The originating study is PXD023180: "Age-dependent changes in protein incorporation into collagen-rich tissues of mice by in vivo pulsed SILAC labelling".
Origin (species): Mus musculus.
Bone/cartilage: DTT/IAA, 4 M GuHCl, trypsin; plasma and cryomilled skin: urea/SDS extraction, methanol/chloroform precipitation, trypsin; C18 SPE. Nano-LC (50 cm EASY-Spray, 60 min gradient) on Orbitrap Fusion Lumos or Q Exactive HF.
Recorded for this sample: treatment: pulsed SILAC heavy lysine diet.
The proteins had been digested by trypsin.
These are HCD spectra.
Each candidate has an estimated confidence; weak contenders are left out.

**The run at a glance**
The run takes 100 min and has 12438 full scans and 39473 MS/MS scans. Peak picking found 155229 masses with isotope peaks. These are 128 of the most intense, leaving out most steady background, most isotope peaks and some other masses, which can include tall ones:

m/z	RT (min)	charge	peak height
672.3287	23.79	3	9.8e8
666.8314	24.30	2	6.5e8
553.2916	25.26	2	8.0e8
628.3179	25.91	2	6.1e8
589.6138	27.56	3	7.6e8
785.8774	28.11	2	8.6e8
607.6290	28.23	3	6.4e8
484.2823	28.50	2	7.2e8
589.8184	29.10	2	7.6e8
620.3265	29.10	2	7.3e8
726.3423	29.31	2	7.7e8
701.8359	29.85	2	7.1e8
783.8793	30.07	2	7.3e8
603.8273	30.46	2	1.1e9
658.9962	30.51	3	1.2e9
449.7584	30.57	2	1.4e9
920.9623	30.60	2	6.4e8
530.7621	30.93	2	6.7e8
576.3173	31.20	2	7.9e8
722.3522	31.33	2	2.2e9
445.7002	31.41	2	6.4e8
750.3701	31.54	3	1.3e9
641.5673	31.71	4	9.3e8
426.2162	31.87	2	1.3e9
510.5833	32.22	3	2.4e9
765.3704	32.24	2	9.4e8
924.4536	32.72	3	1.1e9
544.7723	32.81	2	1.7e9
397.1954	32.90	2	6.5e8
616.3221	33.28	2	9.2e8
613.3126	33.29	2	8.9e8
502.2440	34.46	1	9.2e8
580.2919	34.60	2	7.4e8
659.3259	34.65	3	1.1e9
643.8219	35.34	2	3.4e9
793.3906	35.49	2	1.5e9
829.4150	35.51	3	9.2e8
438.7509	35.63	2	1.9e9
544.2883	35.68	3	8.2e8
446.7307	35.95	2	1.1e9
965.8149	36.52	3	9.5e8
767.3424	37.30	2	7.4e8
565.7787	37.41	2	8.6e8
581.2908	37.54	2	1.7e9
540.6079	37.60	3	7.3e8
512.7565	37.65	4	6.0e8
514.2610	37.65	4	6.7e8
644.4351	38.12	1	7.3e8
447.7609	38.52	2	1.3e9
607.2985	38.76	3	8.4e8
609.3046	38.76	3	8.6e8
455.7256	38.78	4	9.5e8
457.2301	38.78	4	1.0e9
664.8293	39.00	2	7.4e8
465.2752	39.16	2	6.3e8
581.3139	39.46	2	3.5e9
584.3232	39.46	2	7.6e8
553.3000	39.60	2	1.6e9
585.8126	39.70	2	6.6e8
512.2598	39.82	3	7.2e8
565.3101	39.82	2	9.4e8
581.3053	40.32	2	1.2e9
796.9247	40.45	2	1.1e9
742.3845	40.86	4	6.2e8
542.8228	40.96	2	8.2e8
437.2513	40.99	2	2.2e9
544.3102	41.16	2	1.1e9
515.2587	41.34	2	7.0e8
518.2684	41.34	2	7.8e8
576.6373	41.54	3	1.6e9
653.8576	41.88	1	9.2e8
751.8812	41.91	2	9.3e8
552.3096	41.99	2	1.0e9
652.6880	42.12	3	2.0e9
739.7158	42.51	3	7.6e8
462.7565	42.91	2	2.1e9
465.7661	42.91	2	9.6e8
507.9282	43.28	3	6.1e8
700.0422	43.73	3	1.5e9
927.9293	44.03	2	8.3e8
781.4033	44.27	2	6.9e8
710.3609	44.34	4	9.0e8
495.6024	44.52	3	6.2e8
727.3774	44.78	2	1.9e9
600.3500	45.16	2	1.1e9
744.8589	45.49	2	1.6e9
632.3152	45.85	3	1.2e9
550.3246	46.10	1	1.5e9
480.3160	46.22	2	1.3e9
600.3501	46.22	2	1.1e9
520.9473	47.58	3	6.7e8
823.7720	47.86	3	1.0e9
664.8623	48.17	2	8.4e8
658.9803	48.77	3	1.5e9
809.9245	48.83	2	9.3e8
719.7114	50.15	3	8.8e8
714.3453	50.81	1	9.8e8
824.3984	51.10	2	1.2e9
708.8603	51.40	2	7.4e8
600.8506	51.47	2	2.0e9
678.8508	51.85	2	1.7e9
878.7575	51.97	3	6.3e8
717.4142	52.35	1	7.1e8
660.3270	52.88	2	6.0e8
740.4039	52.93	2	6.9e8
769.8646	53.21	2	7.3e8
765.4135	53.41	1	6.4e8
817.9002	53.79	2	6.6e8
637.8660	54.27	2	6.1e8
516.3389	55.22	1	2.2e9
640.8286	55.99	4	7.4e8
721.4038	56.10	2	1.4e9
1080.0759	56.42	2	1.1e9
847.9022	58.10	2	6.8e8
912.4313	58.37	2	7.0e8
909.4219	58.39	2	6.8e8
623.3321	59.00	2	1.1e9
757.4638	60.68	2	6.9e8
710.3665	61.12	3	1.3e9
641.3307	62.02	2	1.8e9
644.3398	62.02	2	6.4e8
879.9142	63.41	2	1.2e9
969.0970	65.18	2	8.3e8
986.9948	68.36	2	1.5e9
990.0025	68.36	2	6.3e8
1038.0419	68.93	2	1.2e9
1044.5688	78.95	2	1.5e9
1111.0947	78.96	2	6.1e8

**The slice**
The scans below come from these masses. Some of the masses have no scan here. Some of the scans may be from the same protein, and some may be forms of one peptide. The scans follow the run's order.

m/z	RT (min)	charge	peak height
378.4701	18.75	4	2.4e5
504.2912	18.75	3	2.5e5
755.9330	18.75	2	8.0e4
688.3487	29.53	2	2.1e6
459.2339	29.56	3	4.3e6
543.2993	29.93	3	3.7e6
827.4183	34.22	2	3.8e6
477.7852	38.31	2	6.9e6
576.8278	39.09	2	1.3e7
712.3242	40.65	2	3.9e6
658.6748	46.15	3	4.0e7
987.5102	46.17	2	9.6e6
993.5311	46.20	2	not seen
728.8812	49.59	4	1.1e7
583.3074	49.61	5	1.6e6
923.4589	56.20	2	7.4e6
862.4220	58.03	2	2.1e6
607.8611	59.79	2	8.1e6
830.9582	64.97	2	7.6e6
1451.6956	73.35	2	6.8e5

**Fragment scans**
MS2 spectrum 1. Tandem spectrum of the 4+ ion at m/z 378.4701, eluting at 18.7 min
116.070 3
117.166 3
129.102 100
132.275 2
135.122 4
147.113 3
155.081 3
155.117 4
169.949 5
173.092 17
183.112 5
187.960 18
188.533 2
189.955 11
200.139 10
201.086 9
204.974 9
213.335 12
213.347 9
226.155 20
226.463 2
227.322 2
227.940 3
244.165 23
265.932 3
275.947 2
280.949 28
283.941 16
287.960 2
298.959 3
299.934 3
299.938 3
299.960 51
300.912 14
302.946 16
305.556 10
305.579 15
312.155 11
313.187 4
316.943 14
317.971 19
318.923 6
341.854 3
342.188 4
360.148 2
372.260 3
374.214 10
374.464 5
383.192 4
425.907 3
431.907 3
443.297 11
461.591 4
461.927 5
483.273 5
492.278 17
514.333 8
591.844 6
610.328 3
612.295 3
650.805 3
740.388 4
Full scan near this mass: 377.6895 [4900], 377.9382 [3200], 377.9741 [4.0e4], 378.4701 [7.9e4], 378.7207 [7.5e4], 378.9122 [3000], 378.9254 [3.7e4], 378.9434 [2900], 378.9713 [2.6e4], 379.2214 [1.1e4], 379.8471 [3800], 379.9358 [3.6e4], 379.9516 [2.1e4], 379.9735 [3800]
Identified fragments:
y1 +K	147.113
y2 +P	244.165
y3 +K	372.260
y4 +A	443.297
y5 +A	514.333
y9++	492.278
y11++ +AK	591.844
y13+++ +AE	461.591
b2 +KA	200.139
b6++	313.187
y1-H2O	129.102
y2-H2O	226.155
y7-H2O	740.388
y9-H2O++	483.273
b2-NH3	183.112
b3-NH3	312.155
b4-NH3	383.192
prec-NH3++++	374.214
int PKDEAA	612.295
prec-NH3++++ isotope	374.464
y13+++ isotope	461.927
Best hit: KAEAKPKDEAAKPK
Est. probability: 0.99
Lower-ranked matches: none
From: Titin (Ttn, A2ASS6)

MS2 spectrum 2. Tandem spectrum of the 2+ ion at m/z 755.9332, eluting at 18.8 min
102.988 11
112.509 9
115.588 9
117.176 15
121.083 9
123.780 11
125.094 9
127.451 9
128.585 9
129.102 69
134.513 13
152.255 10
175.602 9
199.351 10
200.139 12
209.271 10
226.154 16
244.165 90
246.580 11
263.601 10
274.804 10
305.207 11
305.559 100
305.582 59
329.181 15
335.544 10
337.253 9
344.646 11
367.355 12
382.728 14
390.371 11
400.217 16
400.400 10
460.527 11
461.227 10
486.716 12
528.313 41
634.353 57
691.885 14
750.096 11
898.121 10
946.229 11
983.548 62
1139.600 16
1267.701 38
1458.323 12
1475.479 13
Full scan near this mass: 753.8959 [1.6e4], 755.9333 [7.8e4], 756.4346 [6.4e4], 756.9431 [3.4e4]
Identified fragments:
y2 +PK	244.165
y9	983.548
y13++	691.885
b2 +KA	200.139
b3 +E	329.181
b4 +A	400.217
b5 +K	528.313
b11	1139.600
b12 +K	1267.701
b12++	634.353
y1-H2O	129.102
y2-H2O	226.154
Best hit: KAEAKPKDEAAKPK
Est. probability: 0.99
Lower-ranked matches: none
From: Titin (Ttn, A2ASS6)

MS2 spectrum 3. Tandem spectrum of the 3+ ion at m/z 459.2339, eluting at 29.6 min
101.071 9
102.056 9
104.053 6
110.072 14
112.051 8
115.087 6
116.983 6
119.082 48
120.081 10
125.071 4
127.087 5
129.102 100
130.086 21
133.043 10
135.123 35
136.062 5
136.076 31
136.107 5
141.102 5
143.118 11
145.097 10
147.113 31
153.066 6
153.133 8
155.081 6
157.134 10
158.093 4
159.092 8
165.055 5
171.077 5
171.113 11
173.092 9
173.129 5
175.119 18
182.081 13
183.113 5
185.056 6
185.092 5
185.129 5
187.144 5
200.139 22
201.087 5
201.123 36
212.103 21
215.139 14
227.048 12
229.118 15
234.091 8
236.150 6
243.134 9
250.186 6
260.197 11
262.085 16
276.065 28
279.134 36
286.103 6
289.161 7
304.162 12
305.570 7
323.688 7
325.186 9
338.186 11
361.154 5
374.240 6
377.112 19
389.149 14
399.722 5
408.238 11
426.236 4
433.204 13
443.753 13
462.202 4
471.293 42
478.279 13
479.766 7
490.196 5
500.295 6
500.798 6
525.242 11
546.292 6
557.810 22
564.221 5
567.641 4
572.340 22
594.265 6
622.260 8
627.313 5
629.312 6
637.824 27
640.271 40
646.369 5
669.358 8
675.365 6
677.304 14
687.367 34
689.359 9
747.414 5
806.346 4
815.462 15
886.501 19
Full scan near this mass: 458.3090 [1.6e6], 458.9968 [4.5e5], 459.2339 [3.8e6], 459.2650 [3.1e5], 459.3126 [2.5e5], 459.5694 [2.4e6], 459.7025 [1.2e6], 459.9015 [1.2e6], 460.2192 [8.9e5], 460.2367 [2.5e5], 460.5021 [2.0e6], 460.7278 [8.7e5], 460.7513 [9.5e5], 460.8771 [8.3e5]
Identified fragments:
y1 +K	147.113
y2 +I	260.197
y3 +N	374.240
y4 +P	471.293
y4++	236.150
y5 +T	572.340
y6 +D	687.367
y7 +K	815.462
y7++	408.238
y8 +A	886.501
y8++	443.753
y9++ +I	500.295
y10++ +D	557.810
y11++ +C(cam)	637.824
b2 +TC(cam)	262.085
b3 +D	377.112
b4 +I	490.196
y1-H2O	129.102
y1-NH3	130.086
y6-H2O	669.358
y7-NH3++	399.722
y11-NH3++	629.312
a2	234.091
a4	462.202
int PNI	325.186
int C(cam)DI	389.149
int TPNI	426.236
immonium C(cam)	133.043
y9++ isotope	500.798
Best hit: TC(cam)DIAKDTPNIK
Est. probability: 0.99
Lower-ranked matches: none
From: Titin (Ttn, A2ASS6)

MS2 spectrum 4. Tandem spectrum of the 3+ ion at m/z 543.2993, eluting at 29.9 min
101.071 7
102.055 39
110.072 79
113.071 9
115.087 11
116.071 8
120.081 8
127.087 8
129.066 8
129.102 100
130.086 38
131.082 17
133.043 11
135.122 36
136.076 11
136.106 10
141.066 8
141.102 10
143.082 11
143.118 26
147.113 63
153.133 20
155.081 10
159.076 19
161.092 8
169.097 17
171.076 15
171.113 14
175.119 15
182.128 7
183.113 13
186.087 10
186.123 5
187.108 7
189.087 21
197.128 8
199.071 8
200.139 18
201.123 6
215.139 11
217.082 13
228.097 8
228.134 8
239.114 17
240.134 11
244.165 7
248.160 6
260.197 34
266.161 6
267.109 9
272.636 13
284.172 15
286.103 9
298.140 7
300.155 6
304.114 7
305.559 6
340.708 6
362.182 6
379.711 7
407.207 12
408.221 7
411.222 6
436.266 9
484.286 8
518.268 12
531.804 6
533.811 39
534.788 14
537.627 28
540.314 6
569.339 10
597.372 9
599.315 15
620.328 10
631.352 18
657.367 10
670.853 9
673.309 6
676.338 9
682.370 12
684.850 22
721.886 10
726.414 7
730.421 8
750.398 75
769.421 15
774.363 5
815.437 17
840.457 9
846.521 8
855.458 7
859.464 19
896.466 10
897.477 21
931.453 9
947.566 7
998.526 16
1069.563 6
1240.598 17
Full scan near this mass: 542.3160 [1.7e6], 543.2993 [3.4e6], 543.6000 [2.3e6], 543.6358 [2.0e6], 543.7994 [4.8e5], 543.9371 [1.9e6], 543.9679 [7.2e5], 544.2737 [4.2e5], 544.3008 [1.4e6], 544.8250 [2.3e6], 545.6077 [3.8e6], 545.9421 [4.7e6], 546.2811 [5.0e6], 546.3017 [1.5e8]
Identified fragments:
y1 +K	147.113
y2 +I	260.197
y8	931.453
y11++ +LLR	657.367
y12++ +E	721.886
y13++ +G	750.398
b2 +KG	186.123
b10++	540.314
b11++ +C(cam)	620.328
b12++ +E	684.850
y1-H2O	129.102
y1-NH3	130.086
b2-NH3	169.097
b3-NH3	298.140
b4-NH3	411.222
b6-NH3++	340.708
b10-NH3++	531.804
b12-NH3++	676.338
prec-NH3+++	537.627
int GEL	300.155
immonium E	102.055
immonium C(cam)	133.043
Best hit: KGELLRPSPTC(cam)EIK
Est. probability: 0.99
Lower-ranked matches: none
From: Titin (Ttn, A2ASS6)

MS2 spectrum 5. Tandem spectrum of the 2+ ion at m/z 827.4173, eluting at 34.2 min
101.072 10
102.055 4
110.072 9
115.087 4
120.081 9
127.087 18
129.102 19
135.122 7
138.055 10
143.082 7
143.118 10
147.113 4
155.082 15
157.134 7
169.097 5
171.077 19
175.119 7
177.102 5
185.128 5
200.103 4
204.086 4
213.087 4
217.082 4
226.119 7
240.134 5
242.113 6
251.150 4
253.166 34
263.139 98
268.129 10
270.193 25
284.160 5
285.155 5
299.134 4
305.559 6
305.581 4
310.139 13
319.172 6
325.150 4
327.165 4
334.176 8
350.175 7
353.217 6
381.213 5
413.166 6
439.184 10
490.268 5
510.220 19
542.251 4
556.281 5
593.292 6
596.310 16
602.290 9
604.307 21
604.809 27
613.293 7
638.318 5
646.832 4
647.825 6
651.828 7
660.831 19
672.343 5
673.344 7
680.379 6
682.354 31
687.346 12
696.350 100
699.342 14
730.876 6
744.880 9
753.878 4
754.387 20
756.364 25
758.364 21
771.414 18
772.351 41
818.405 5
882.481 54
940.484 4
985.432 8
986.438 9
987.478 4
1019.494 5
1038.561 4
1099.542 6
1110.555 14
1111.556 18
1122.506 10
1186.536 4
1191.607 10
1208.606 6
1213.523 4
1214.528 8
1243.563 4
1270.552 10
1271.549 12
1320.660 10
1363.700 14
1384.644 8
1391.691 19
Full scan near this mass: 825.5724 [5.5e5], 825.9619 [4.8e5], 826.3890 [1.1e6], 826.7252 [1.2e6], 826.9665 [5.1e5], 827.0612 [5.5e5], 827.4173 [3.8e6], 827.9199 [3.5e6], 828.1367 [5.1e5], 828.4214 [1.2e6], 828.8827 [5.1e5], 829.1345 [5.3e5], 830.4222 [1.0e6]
Identified fragments:
y2 +PF	263.139
y3 +A	334.176
y7	772.351
y14	1384.644
b2 +LR	270.193
b8	754.387
b9 +K	882.481
b10++ +P	490.268
b12 +PD	1191.607
b12++	596.310
b13 +E	1320.660
b13++	660.831
b14 +A	1391.691
b14++	696.350
b15++ +P	744.880
y13-NH3	1270.552
b2-NH3	253.166
b13-H2O++	651.828
b14-H2O++	687.346
a14	1363.700
prec-H2O++	818.405
int PG-CO	127.087
int PG	155.082
int AP	169.097
int PD	213.087
int PGS	242.113
int PGSG	299.134
int PPD	310.139
int PDEA	413.166
int PPDE	439.184
int PPDEA	510.220
immonium E	102.055
immonium F	120.081
y13-NH3 isotope	1271.549
Best hit: LRPGSGGEKPPDEAPF
Est. probability: 0.99
Lower-ranked matches: none
From: Titin (Ttn, A2ASS6)

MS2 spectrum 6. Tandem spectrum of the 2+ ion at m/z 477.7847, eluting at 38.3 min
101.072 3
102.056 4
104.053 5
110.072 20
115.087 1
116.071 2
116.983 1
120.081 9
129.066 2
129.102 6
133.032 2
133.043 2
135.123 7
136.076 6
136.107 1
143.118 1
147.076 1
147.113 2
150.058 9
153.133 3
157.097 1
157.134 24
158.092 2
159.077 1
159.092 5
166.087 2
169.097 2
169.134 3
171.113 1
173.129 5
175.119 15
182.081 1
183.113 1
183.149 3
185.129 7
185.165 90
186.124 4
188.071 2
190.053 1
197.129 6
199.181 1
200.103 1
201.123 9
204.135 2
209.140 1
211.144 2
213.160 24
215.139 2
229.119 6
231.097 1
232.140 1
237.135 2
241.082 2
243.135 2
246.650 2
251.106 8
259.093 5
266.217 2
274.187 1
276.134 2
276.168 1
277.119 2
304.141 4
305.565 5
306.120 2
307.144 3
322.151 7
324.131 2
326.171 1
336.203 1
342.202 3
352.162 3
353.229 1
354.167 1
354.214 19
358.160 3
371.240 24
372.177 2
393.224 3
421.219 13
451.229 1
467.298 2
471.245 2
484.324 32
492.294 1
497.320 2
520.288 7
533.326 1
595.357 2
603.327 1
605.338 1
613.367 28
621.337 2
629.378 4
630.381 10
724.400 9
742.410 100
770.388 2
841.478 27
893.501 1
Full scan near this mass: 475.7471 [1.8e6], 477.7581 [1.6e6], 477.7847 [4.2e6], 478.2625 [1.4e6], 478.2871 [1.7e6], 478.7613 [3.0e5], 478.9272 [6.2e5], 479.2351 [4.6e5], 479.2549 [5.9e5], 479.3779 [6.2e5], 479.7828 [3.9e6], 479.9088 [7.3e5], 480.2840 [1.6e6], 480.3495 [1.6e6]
Identified fragments:
y1 +R	175.119
y2 +V	274.187
y3 +P	371.240
y4 +L	484.324
y5 +E	613.367
y6 +E	742.410
y7 +V	841.478
b2 +IV	213.160
b3 +E	342.202
b4 +E	471.245
y1-NH3	158.092
y3-H2O	353.229
y3-NH3	354.214
y4-NH3	467.298
y5-H2O	595.357
y6-H2O	724.400
a2	185.165
int PV-CO	169.134
int LP-CO	183.149
int PV	197.129
int VE-CO	201.123
int LP	211.144
int EL-CO	215.139
int VE	229.119
int EE-CO	231.097
int EE-H2O	241.082
int EL	243.135
int EE	259.093
int EEL-H2O	354.167
int VEE	358.160
int EEL	372.177
immonium E	102.056
Best hit: IVEELPVR
Est. probability: 0.99
Lower-ranked matches: none
From: Titin (Ttn, A2ASS6)

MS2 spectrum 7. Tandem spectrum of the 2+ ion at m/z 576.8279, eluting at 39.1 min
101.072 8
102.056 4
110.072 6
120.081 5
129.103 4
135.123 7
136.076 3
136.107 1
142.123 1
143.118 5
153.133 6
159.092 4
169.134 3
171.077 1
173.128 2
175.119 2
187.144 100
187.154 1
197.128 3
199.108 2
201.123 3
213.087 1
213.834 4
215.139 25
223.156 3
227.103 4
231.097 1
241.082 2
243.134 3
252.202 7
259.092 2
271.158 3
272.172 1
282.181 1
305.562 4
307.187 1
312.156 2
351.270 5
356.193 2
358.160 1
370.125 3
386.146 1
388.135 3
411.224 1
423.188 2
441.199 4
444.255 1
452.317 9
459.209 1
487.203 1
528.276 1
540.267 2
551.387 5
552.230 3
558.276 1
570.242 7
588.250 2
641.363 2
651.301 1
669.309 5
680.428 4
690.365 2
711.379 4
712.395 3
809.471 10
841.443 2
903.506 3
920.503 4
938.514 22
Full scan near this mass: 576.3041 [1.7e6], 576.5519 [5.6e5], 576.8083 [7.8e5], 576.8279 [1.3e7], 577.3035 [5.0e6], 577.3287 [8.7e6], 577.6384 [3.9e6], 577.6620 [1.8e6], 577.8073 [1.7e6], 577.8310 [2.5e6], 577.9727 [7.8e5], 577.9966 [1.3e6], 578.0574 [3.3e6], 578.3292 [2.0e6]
Identified fragments:
y1 +K(+6)	153.133
y2 +V	252.202
y3 +V	351.270
y4 +T	452.317
y5 +V	551.387
y6 +E	680.428
y7 +E	809.471
y8 +E	938.514
b2 +TL	215.139
y1-H2O	135.123
y1-NH3	136.107
y8-H2O	920.503
b2-H2O	197.128
a2	187.144
int VT-CO	173.128
int VT	201.123
int EE-CO	231.097
int EE-H2O	241.082
int LE	243.134
int EE	259.092
int EEV	358.160
int EEE-H2O	370.125
int EEE	388.135
int EEVT	459.209
int EEEV	487.203
immonium E	102.056
Best hit: TLEEEVTVVK(+6)
Est. probability: 0.99
Lower-ranked matches: none
From: Titin (Ttn, A2ASS6)

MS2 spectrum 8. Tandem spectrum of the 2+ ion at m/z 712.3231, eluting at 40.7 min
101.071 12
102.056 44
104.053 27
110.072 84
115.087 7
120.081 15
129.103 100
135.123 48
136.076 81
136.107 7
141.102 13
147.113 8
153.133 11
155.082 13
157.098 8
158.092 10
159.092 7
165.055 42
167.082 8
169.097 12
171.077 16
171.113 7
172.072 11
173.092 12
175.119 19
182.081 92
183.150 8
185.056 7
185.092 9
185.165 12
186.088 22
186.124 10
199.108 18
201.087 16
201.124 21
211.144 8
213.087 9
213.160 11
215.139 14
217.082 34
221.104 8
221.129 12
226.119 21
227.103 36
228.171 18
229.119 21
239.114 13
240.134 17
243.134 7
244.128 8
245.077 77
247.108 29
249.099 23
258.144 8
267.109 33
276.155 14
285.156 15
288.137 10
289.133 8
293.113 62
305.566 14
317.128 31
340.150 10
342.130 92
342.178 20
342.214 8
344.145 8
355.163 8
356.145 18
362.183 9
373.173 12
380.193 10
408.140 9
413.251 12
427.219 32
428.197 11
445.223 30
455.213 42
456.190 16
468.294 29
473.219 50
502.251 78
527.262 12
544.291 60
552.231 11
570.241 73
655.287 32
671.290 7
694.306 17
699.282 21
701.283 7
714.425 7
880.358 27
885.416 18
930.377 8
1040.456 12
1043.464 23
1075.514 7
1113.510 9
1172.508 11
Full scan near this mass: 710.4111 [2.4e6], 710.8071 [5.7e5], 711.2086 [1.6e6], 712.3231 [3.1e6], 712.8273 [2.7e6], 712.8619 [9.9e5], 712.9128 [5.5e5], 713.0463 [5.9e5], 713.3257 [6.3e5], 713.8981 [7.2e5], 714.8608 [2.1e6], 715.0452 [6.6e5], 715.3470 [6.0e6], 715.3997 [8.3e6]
Identified fragments:
y1 +Y	182.081
y7	880.358
b2 +VK	228.171
b3 +N	342.214
b4 +A	413.251
b5 +M	544.291
b8 +PED	885.416
y2-H2O	293.113
y3-H2O	408.140
b2-NH3	211.144
b5-NH3	527.262
immonium E	102.056
immonium M	104.053
immonium Y	136.076
Best hit: VKNAMPEDIDEY
Est. probability: 0.99
Lower-ranked matches: none
From: Titin (Ttn, A2ASS6)

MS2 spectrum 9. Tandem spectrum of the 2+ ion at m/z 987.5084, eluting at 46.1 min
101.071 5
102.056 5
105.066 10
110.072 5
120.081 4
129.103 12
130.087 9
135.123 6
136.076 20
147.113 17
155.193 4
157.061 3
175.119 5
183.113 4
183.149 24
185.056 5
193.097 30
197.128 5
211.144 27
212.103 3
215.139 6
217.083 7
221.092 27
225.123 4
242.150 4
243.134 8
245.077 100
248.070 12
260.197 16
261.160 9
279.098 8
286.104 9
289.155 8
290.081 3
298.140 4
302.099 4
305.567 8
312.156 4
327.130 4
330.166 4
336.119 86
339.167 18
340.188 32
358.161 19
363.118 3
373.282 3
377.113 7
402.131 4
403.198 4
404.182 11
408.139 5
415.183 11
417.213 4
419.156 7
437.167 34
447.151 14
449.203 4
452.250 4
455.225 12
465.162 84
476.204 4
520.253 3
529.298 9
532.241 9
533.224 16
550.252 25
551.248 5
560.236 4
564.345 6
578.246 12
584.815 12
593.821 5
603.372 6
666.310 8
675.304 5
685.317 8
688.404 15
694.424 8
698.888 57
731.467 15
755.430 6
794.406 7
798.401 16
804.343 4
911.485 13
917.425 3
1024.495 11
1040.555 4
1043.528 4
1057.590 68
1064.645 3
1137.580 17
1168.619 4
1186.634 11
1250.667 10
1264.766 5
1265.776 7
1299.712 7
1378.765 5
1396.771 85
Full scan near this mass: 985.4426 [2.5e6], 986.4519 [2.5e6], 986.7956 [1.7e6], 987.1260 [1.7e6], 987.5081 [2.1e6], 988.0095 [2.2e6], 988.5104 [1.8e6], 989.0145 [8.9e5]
Identified fragments:
y1 +K	147.113
y2 +L	260.197
y3 +I	373.282
y5 +TE	603.372
y6 +K	731.467
y9 +PND	1057.590
y9++	529.298
y10 +E	1186.634
y10++	593.821
y11 +L	1299.712
y12 +P	1396.771
y12++	698.888
y13++ +I	755.430
b2 +GY	221.092
b3 +D	336.119
b4 +E	465.162
b5 +I	578.246
b6 +P	675.304
b8 +LE	917.425
y1-H2O	129.103
y1-NH3	130.087
y9-NH3	1040.555
y10-H2O	1168.619
y10-H2O++	584.815
y12-H2O	1378.765
b4-H2O	447.151
b5-H2O	560.236
a2	193.097
a4	437.167
a5	550.252
int IP-CO	183.149
int IP	211.144
int PN	212.103
int EI-CO	215.139
int DE-CO	217.083
int EI-H2O	225.123
int EI	243.134
int DE	245.077
int YD	279.098
int PND	327.130
int EIP	340.188
int DEI	358.161
int YDE	408.139
int PNDK	455.225
int PLEPND	666.310
int PNDKTE	685.317
immonium E	102.056
immonium Y	136.076
Best hit: GYDEIPLEPNDKTEILK
Est. probability: 0.99
Lower-ranked matches: none
From: Titin (Ttn, A2ASS6)

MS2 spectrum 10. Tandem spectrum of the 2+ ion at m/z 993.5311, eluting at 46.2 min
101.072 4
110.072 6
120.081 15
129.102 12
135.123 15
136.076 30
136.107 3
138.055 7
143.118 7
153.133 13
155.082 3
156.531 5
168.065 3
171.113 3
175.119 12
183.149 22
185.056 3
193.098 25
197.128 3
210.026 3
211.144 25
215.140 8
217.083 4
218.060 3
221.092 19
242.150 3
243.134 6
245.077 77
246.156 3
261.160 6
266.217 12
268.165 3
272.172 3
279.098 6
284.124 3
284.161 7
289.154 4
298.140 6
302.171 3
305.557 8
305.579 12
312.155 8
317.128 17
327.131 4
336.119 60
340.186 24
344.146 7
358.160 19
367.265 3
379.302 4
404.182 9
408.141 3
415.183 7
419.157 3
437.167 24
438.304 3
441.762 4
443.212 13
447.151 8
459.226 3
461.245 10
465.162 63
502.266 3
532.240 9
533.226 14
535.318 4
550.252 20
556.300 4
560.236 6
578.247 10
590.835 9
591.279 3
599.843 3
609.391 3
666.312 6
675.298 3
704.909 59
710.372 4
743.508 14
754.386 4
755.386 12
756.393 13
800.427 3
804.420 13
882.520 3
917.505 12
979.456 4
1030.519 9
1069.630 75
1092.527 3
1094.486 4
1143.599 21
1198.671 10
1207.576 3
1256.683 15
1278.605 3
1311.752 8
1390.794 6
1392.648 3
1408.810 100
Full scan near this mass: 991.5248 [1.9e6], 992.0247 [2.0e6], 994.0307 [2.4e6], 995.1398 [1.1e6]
Against scan 9, this peptide measures about 12.05 Da heavier. Recurring here: scan 9's b2, b3, b4, b5 and b6. Shifted by that mass, divided by the ion's charge: scan 9's y6 to 743.508, y9 to 1069.630, y9++ to 535.318, y10 to 1198.671, y10++ to 599.843.
Identified fragments:
y1 +K(+6)	153.133
y2 +L	266.217
y3 +I	379.302
y5 +TE	609.391
y6 +K(+6)	743.508
y9 +PND	1069.630
y9++	535.318
y10 +E	1198.671
y10++	599.843
y11 +L	1311.752
y12 +P	1408.810
y12++	704.909
b2 +GY	221.092
b3 +D	336.119
b4 +E	465.162
b5 +I	578.247
b6 +P	675.298
y1-H2O	135.123
y1-NH3	136.107
y10-H2O++	590.835
y12-H2O	1390.794
b4-H2O	447.151
b5-H2O	560.236
a2	193.098
a4	437.167
a5	550.252
int IP-CO	183.149
int IP	211.144
int EI-CO	215.140
int DE-CO	217.083
int EI	243.134
int DE	245.077
int YD	279.098
int PND	327.131
int EIP	340.186
int DEI	358.160
int YDE	408.141
int PNDK(+6)	461.245
int PLEPND	666.312
immonium Y	136.076
Best hit: GYDEIPLEPNDK(+6)TEILK(+6)
Est. probability: 0.99
Lower-ranked matches: none
From: Titin (Ttn, A2ASS6)

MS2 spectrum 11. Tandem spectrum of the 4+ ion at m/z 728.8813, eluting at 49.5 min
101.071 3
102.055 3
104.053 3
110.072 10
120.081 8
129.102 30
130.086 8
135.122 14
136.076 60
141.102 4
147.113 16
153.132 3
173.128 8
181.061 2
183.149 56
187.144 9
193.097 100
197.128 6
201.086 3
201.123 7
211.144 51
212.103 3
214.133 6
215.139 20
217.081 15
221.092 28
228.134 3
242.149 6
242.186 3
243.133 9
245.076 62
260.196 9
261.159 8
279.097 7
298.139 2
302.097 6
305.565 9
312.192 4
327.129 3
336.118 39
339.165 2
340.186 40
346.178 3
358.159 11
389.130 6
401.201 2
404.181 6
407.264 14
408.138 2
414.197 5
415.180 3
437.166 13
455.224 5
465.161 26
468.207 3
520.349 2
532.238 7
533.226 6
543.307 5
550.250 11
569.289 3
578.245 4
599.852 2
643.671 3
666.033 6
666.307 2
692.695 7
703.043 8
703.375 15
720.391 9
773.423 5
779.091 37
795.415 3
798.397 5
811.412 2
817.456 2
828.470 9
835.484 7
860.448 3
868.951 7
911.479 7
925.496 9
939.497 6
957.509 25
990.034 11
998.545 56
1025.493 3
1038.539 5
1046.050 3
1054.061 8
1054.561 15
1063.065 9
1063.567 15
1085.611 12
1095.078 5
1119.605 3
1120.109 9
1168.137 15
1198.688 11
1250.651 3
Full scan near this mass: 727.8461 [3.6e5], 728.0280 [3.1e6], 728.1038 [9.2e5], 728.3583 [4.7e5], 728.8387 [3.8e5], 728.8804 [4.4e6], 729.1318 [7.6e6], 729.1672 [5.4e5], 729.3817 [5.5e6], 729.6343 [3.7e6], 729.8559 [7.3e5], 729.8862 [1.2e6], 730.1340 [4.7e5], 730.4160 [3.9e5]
Compared with scan 9, the neutral mass is about 938.49 Da heavier. The peaks in common include scan 9's b2, b3, b4, b5, y1 and y2. Moved by the same mass, divided by the ion's charge: that scan's y9++ to 998.545 (y17++ here), y10++ to 1063.065 (y18++ here), y12++ to 1168.137 (y20++ here).
Identified fragments:
y1 +K	147.113
y2 +L	260.196
y3 +F	407.264
y4 +L	520.349
y7 +GNH	828.470
y8 +E	957.509
y9 +K	1085.611
y9++	543.307
y10 +L	1198.688
y10++	599.852
y14++	835.484
y17++ +PND	998.545
y17+++	666.033
y18++ +E	1063.065
y19++ +L	1119.605
y20++ +P	1168.137
y20+++	779.091
b2 +GY	221.092
b3 +D	336.118
b4 +E	465.161
b5 +I	578.245
b21+++	798.397
y1-H2O	129.102
y1-NH3	130.086
y2-H2O	242.186
y8-H2O	939.497
y17-NH3++	990.034
y18-H2O++	1054.061
y18-NH3++	1054.561
a2	193.097
a4	437.166
a5	550.250
int IP-CO	183.149
int IP	211.144
int PN	212.103
int EI-CO	215.139
int DE-CO	217.081
int EI	243.133
int DE	245.076
int LF	261.159
int YD	279.097
int PND	327.129
int EIP	340.186
int DEI	358.159
int YDE	408.138
int PNDK	455.224
int PLEPND	666.307
immonium E	102.055
immonium H	110.072
immonium F	120.081
immonium Y	136.076
y18++ isotope	1063.567
Best hit: GYDEIPLEPNDKTEILKEGNHLFLK
Est. probability: 0.99
Lower-ranked matches: none
From: Titin (Ttn, A2ASS6)

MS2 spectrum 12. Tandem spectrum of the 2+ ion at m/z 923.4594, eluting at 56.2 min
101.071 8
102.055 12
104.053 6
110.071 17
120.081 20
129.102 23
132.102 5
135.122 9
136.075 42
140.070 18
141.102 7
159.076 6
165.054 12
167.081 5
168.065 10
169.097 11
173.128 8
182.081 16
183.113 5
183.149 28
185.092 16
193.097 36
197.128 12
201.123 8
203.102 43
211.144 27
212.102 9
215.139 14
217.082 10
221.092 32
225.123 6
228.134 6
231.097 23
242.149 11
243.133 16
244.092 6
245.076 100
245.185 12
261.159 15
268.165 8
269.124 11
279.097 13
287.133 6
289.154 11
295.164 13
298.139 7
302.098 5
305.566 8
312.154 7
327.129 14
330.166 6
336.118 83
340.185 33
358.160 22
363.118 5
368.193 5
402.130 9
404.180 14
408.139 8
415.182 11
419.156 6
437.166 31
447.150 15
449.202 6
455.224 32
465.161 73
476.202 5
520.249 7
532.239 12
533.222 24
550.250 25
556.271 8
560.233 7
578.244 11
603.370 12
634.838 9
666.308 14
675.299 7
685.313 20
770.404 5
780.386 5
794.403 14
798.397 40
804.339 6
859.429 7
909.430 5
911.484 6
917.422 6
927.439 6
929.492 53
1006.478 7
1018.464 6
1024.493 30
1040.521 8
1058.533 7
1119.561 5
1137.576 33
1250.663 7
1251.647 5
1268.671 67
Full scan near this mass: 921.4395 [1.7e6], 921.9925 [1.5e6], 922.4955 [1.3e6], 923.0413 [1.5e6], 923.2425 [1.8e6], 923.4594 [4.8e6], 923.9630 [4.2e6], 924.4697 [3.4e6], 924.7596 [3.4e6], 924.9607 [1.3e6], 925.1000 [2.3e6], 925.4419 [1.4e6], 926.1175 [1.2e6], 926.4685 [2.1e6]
Against scan 9, the neutral mass is about 128.10 Da lighter. The peaks in common include scan 9's b2, b3, b4, b5, b6 and b8. Moved by the same mass: that scan's y2 to 132.102 (y1 here), y3 to 245.185 (y2 here), y6 to 603.370 (y5 here), y9 to 929.492 (y8 here), y10 to 1058.533 (y9 here).
Identified fragments:
y1 +L	132.102
y2 +I	245.185
y5 +KTE	603.370
y8 +PND	929.492
y9 +E	1058.533
y11 +PL	1268.671
y11++	634.838
b2 +GY	221.092
b3 +D	336.118
b4 +E	465.161
b5 +I	578.244
b6 +P	675.299
b8 +LE	917.422
y8-H2O	911.484
y9-H2O	1040.521
y11-H2O	1250.663
y11-NH3	1251.647
b4-H2O	447.150
b5-H2O	560.233
a2	193.097
a4	437.166
a5	550.250
int PND	327.129
int EIP	340.185
int DEI	358.160
int YDE	408.139
int PNDK	455.224
int PNDKT	556.271
int PLEPND	666.308
int PNDKTE	685.313
immonium E	102.055
immonium Y	136.075
Best hit: GYDEIPLEPNDKTEIL
Est. probability: 0.99
Lower-ranked matches: none
From: Titin (Ttn, A2ASS6)

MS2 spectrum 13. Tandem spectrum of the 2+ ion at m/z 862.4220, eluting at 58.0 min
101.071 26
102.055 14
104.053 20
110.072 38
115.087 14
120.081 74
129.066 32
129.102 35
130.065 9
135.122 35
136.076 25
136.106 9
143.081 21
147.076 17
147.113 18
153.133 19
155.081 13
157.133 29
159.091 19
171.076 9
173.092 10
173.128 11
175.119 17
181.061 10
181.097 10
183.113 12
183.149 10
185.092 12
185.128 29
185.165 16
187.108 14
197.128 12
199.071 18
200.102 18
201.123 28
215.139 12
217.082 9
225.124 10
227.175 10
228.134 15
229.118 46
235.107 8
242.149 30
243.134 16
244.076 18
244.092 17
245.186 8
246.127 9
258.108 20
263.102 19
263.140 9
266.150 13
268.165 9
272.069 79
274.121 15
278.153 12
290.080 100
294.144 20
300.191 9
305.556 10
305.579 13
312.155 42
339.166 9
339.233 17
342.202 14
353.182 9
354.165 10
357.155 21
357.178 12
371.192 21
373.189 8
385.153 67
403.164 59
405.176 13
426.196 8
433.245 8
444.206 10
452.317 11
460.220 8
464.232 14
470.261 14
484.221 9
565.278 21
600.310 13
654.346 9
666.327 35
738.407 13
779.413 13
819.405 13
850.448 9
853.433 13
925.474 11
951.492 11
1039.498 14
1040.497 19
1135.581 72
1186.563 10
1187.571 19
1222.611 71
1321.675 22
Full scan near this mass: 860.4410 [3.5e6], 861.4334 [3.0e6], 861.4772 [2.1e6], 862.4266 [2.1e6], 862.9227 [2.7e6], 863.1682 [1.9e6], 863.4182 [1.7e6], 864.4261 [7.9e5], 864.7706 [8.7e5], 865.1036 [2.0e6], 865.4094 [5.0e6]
Identified fragments:
y1 +K	147.113
y2 +M	278.153
y3 +W	464.232
y4 +T	565.278
y5 +T	666.327
y6 +I	779.413
y7 +A	850.448
y8 +T	951.492
y10 +PS	1135.581
y11 +S	1222.611
y12 +V	1321.675
b2 +EC(cam)	290.080
b3 +L	403.164
y1-H2O	129.102
b2-H2O	272.069
b3-H2O	385.153
b4-H2O	484.221
b10-H2O	1040.497
a1	102.055
int LVS	300.191
int PSTA	357.178
int VSPS	371.192
int C(cam)LV	373.189
int C(cam)LVS	460.220
int PSTAI	470.261
immonium M	104.053
immonium W	159.091
Best hit: EC(cam)LVSPSTAITTWMK
Est. probability: 0.99
Lower-ranked matches: none
From: Titin (Ttn, A2ASS6)

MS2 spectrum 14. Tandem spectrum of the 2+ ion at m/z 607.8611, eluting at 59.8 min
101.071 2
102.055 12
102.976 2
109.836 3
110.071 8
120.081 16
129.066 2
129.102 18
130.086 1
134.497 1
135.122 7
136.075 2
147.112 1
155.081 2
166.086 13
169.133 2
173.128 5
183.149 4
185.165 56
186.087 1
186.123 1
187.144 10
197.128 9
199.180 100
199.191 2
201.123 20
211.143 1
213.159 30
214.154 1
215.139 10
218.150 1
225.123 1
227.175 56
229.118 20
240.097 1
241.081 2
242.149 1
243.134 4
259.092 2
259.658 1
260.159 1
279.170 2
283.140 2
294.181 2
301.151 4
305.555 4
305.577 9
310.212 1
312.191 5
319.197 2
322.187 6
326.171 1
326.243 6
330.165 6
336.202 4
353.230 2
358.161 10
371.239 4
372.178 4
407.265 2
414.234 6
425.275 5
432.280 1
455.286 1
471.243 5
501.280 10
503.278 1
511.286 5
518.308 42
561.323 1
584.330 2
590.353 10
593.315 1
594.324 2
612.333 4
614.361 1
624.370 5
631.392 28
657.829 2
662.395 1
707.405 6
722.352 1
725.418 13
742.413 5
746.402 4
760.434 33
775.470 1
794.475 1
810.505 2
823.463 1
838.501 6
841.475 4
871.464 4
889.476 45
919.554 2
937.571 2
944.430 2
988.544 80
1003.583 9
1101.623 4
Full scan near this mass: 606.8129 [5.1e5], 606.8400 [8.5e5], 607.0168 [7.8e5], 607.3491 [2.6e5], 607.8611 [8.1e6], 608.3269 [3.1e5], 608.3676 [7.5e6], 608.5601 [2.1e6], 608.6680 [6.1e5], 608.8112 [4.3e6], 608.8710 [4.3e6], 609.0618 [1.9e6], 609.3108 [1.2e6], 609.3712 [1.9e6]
Identified fragments:
y1 +F	166.086
y2 +R	322.187
y4 +PV	518.308
y5 +L	631.392
y6 +E	760.434
y7 +E	889.476
y8 +V	988.544
y9 +I	1101.623
b2 +LI	227.175
b3 +V	326.243
b4 +E	455.286
b5 +E	584.330
y4-NH3	501.280
y5-NH3	614.361
y7-H2O	871.464
a2	199.180
int PV-CO	169.133
int LP-CO	183.149
int IV-CO	185.165
int PV	197.128
int VE-CO	201.123
int LP	211.143
int IV	213.159
int EL-CO	215.139
int EL-H2O	225.123
int VE	229.118
int EE-H2O	241.081
int EL	243.134
int EE	259.092
int LPV	310.212
int PVR	353.230
int VEE	358.161
int EEL	372.178
int IVEE	471.243
immonium E	102.055
immonium F	120.081
Best hit: LIVEELPVRF
Est. probability: 0.99
Lower-ranked matches: none
From: Titin (Ttn, A2ASS6)

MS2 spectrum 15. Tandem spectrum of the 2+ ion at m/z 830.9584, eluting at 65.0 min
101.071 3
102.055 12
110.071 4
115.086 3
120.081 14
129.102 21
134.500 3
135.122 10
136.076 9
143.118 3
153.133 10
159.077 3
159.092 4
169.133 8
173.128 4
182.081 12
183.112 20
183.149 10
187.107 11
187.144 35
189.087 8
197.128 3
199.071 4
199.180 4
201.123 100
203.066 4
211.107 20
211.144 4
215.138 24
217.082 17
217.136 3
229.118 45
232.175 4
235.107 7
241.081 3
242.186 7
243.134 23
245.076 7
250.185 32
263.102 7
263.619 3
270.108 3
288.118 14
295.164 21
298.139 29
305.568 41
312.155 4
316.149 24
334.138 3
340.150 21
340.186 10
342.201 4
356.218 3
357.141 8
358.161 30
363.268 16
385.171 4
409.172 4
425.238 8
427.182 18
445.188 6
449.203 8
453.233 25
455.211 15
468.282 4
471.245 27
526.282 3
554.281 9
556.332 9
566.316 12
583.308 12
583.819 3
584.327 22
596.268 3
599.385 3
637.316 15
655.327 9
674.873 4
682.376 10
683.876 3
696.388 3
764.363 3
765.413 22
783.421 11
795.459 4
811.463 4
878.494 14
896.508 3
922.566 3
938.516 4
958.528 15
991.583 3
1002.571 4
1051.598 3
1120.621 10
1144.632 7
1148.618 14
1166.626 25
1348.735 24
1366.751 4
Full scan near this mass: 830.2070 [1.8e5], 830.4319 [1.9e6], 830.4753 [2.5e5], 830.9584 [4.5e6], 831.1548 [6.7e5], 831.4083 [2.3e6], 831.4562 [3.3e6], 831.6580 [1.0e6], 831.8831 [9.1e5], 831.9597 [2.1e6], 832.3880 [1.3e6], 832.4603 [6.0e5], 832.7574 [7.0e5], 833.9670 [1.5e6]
Identified fragments:
y1 +Y	182.081
y2 +I	295.164
b2 +EV	229.118
b3 +E	358.161
b4 +L	471.245
b5 +L	584.327
b8 +KPI	922.566
b9 +E	1051.598
b10 +D	1166.626
b10++	583.819
b12 +VT	1366.751
b12++	683.876
b2-H2O	211.107
b3-H2O	340.150
b4-H2O	453.233
b5-H2O	566.316
b10-H2O	1148.618
b12-H2O	1348.735
b12-H2O++	674.873
a1	102.055
a2	201.123
a5	556.332
int DVT-H2O	298.139
int DVT	316.149
int PIE	340.186
int VEL	342.201
int ELL	356.218
int PIED	455.211
int KPIE	468.282
int PIEDV	554.281
int PIEDVT	655.327
immonium Y	136.076
Best hit: EVELLKPIEDVTIY
Est. probability: 0.99
Lower-ranked matches: none
From: Titin (Ttn, A2ASS6)

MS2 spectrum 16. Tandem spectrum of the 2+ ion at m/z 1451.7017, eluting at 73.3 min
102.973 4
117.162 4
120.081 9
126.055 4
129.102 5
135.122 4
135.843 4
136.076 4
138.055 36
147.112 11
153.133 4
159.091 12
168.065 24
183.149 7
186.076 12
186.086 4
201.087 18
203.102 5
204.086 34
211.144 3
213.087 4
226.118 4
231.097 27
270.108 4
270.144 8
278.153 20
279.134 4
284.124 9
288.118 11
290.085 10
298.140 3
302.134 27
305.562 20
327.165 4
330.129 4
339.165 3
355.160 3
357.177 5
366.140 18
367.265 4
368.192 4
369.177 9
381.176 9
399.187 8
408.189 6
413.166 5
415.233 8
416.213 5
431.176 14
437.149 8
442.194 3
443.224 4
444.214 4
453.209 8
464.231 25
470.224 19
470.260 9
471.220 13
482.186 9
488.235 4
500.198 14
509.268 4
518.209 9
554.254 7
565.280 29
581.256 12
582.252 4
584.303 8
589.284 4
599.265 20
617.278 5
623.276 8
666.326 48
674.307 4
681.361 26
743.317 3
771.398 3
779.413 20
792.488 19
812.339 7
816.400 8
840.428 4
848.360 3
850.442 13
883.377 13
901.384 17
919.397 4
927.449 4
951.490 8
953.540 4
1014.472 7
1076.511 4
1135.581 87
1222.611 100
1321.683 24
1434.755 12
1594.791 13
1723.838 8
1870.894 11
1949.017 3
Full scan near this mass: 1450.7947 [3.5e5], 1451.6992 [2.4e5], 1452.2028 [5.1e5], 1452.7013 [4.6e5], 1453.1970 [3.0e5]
Relative to scan 13, this peptide measures about 1178.56 Da heavier. Shared peaks include scan 13's y4, y5, y6, y7, y8, y10, y11 and y12.
Identified fragments:
y1 +K	147.112
y2 +M	278.153
y3 +W	464.231
y4 +T	565.280
y5 +T	666.326
y6 +I	779.413
y7 +A	850.442
y8 +T	951.490
y10 +PS	1135.581
y11 +S	1222.611
y12 +V	1321.683
y13 +L	1434.755
y14 +C(cam)	1594.791
y15 +E	1723.838
y16 +F	1870.894
b2 +TE	231.097
b3 +A	302.134
b4 +E	431.176
b5 +S	518.209
b6 +V	617.278
b9 +GSS	848.360
b10 +A	919.397
y1-H2O	129.102
y16-NH3++	927.449
b2-H2O	213.087
b3-H2O	284.124
b4-H2O	413.166
b5-H2O	500.198
b6-H2O	599.265
b8-H2O	743.317
b10-H2O	901.384
b11-H2O	1014.472
a2	203.102
a6	589.284
int EA	201.087
int AES-H2O	270.108
int AES	288.118
int EAE	330.129
int PSTA	357.177
int FEC(cam)	437.149
int PSTAI	470.260
immonium F	120.081
immonium W	159.091
Best hit: TEAESVGSSAIFEC(cam)LVSPSTAITTWMK
Est. probability: 0.99
Lower-ranked matches: none
From: Titin (Ttn, A2ASS6)

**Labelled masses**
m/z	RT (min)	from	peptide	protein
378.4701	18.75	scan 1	KAEAKPKDEAAKPK	Ttn
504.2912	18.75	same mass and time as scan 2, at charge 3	KAEAKPKDEAAKPK	Ttn
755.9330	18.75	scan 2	KAEAKPKDEAAKPK	Ttn
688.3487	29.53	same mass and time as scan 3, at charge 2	TC(cam)DIAKDTPNIK	Ttn
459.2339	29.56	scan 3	TC(cam)DIAKDTPNIK	Ttn
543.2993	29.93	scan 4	KGELLRPSPTC(cam)EIK	Ttn
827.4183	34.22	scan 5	LRPGSGGEKPPDEAPF	Ttn
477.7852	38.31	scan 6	IVEELPVR	Ttn
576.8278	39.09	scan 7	TLEEEVTVVK(+6)	Ttn
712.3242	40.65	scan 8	VKNAMPEDIDEY	Ttn
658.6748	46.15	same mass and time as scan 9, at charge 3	GYDEIPLEPNDKTEILK	Ttn
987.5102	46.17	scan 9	GYDEIPLEPNDKTEILK	Ttn
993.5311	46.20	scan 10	GYDEIPLEPNDK(+6)TEILK(+6)	Ttn
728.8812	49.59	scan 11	GYDEIPLEPNDKTEILKEGNHLFLK	Ttn
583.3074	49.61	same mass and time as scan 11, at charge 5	GYDEIPLEPNDKTEILKEGNHLFLK	Ttn
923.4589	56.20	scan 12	GYDEIPLEPNDKTEIL	Ttn
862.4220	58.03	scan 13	EC(cam)LVSPSTAITTWMK	Ttn
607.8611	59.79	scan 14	LIVEELPVRF	Ttn
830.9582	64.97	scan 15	EVELLKPIEDVTIY	Ttn
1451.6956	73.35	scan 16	TEAESVGSSAIFEC(cam)LVSPSTAITTWMK	Ttn

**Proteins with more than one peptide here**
- Scans 1, 2, 3, 4, 5, 6, 7, 8, 9, 10, 11, 12, 13, 14, 15 and 16: 14 peptides of Titin (Ttn, A2ASS6). These scans cover residues 12846-12859, 12880-12895, 12916-12942, 12994-13003, 13006-13015, 13115-13126, 13130-13166, 13185-13198 and 13221-13234 of its 35213 residues.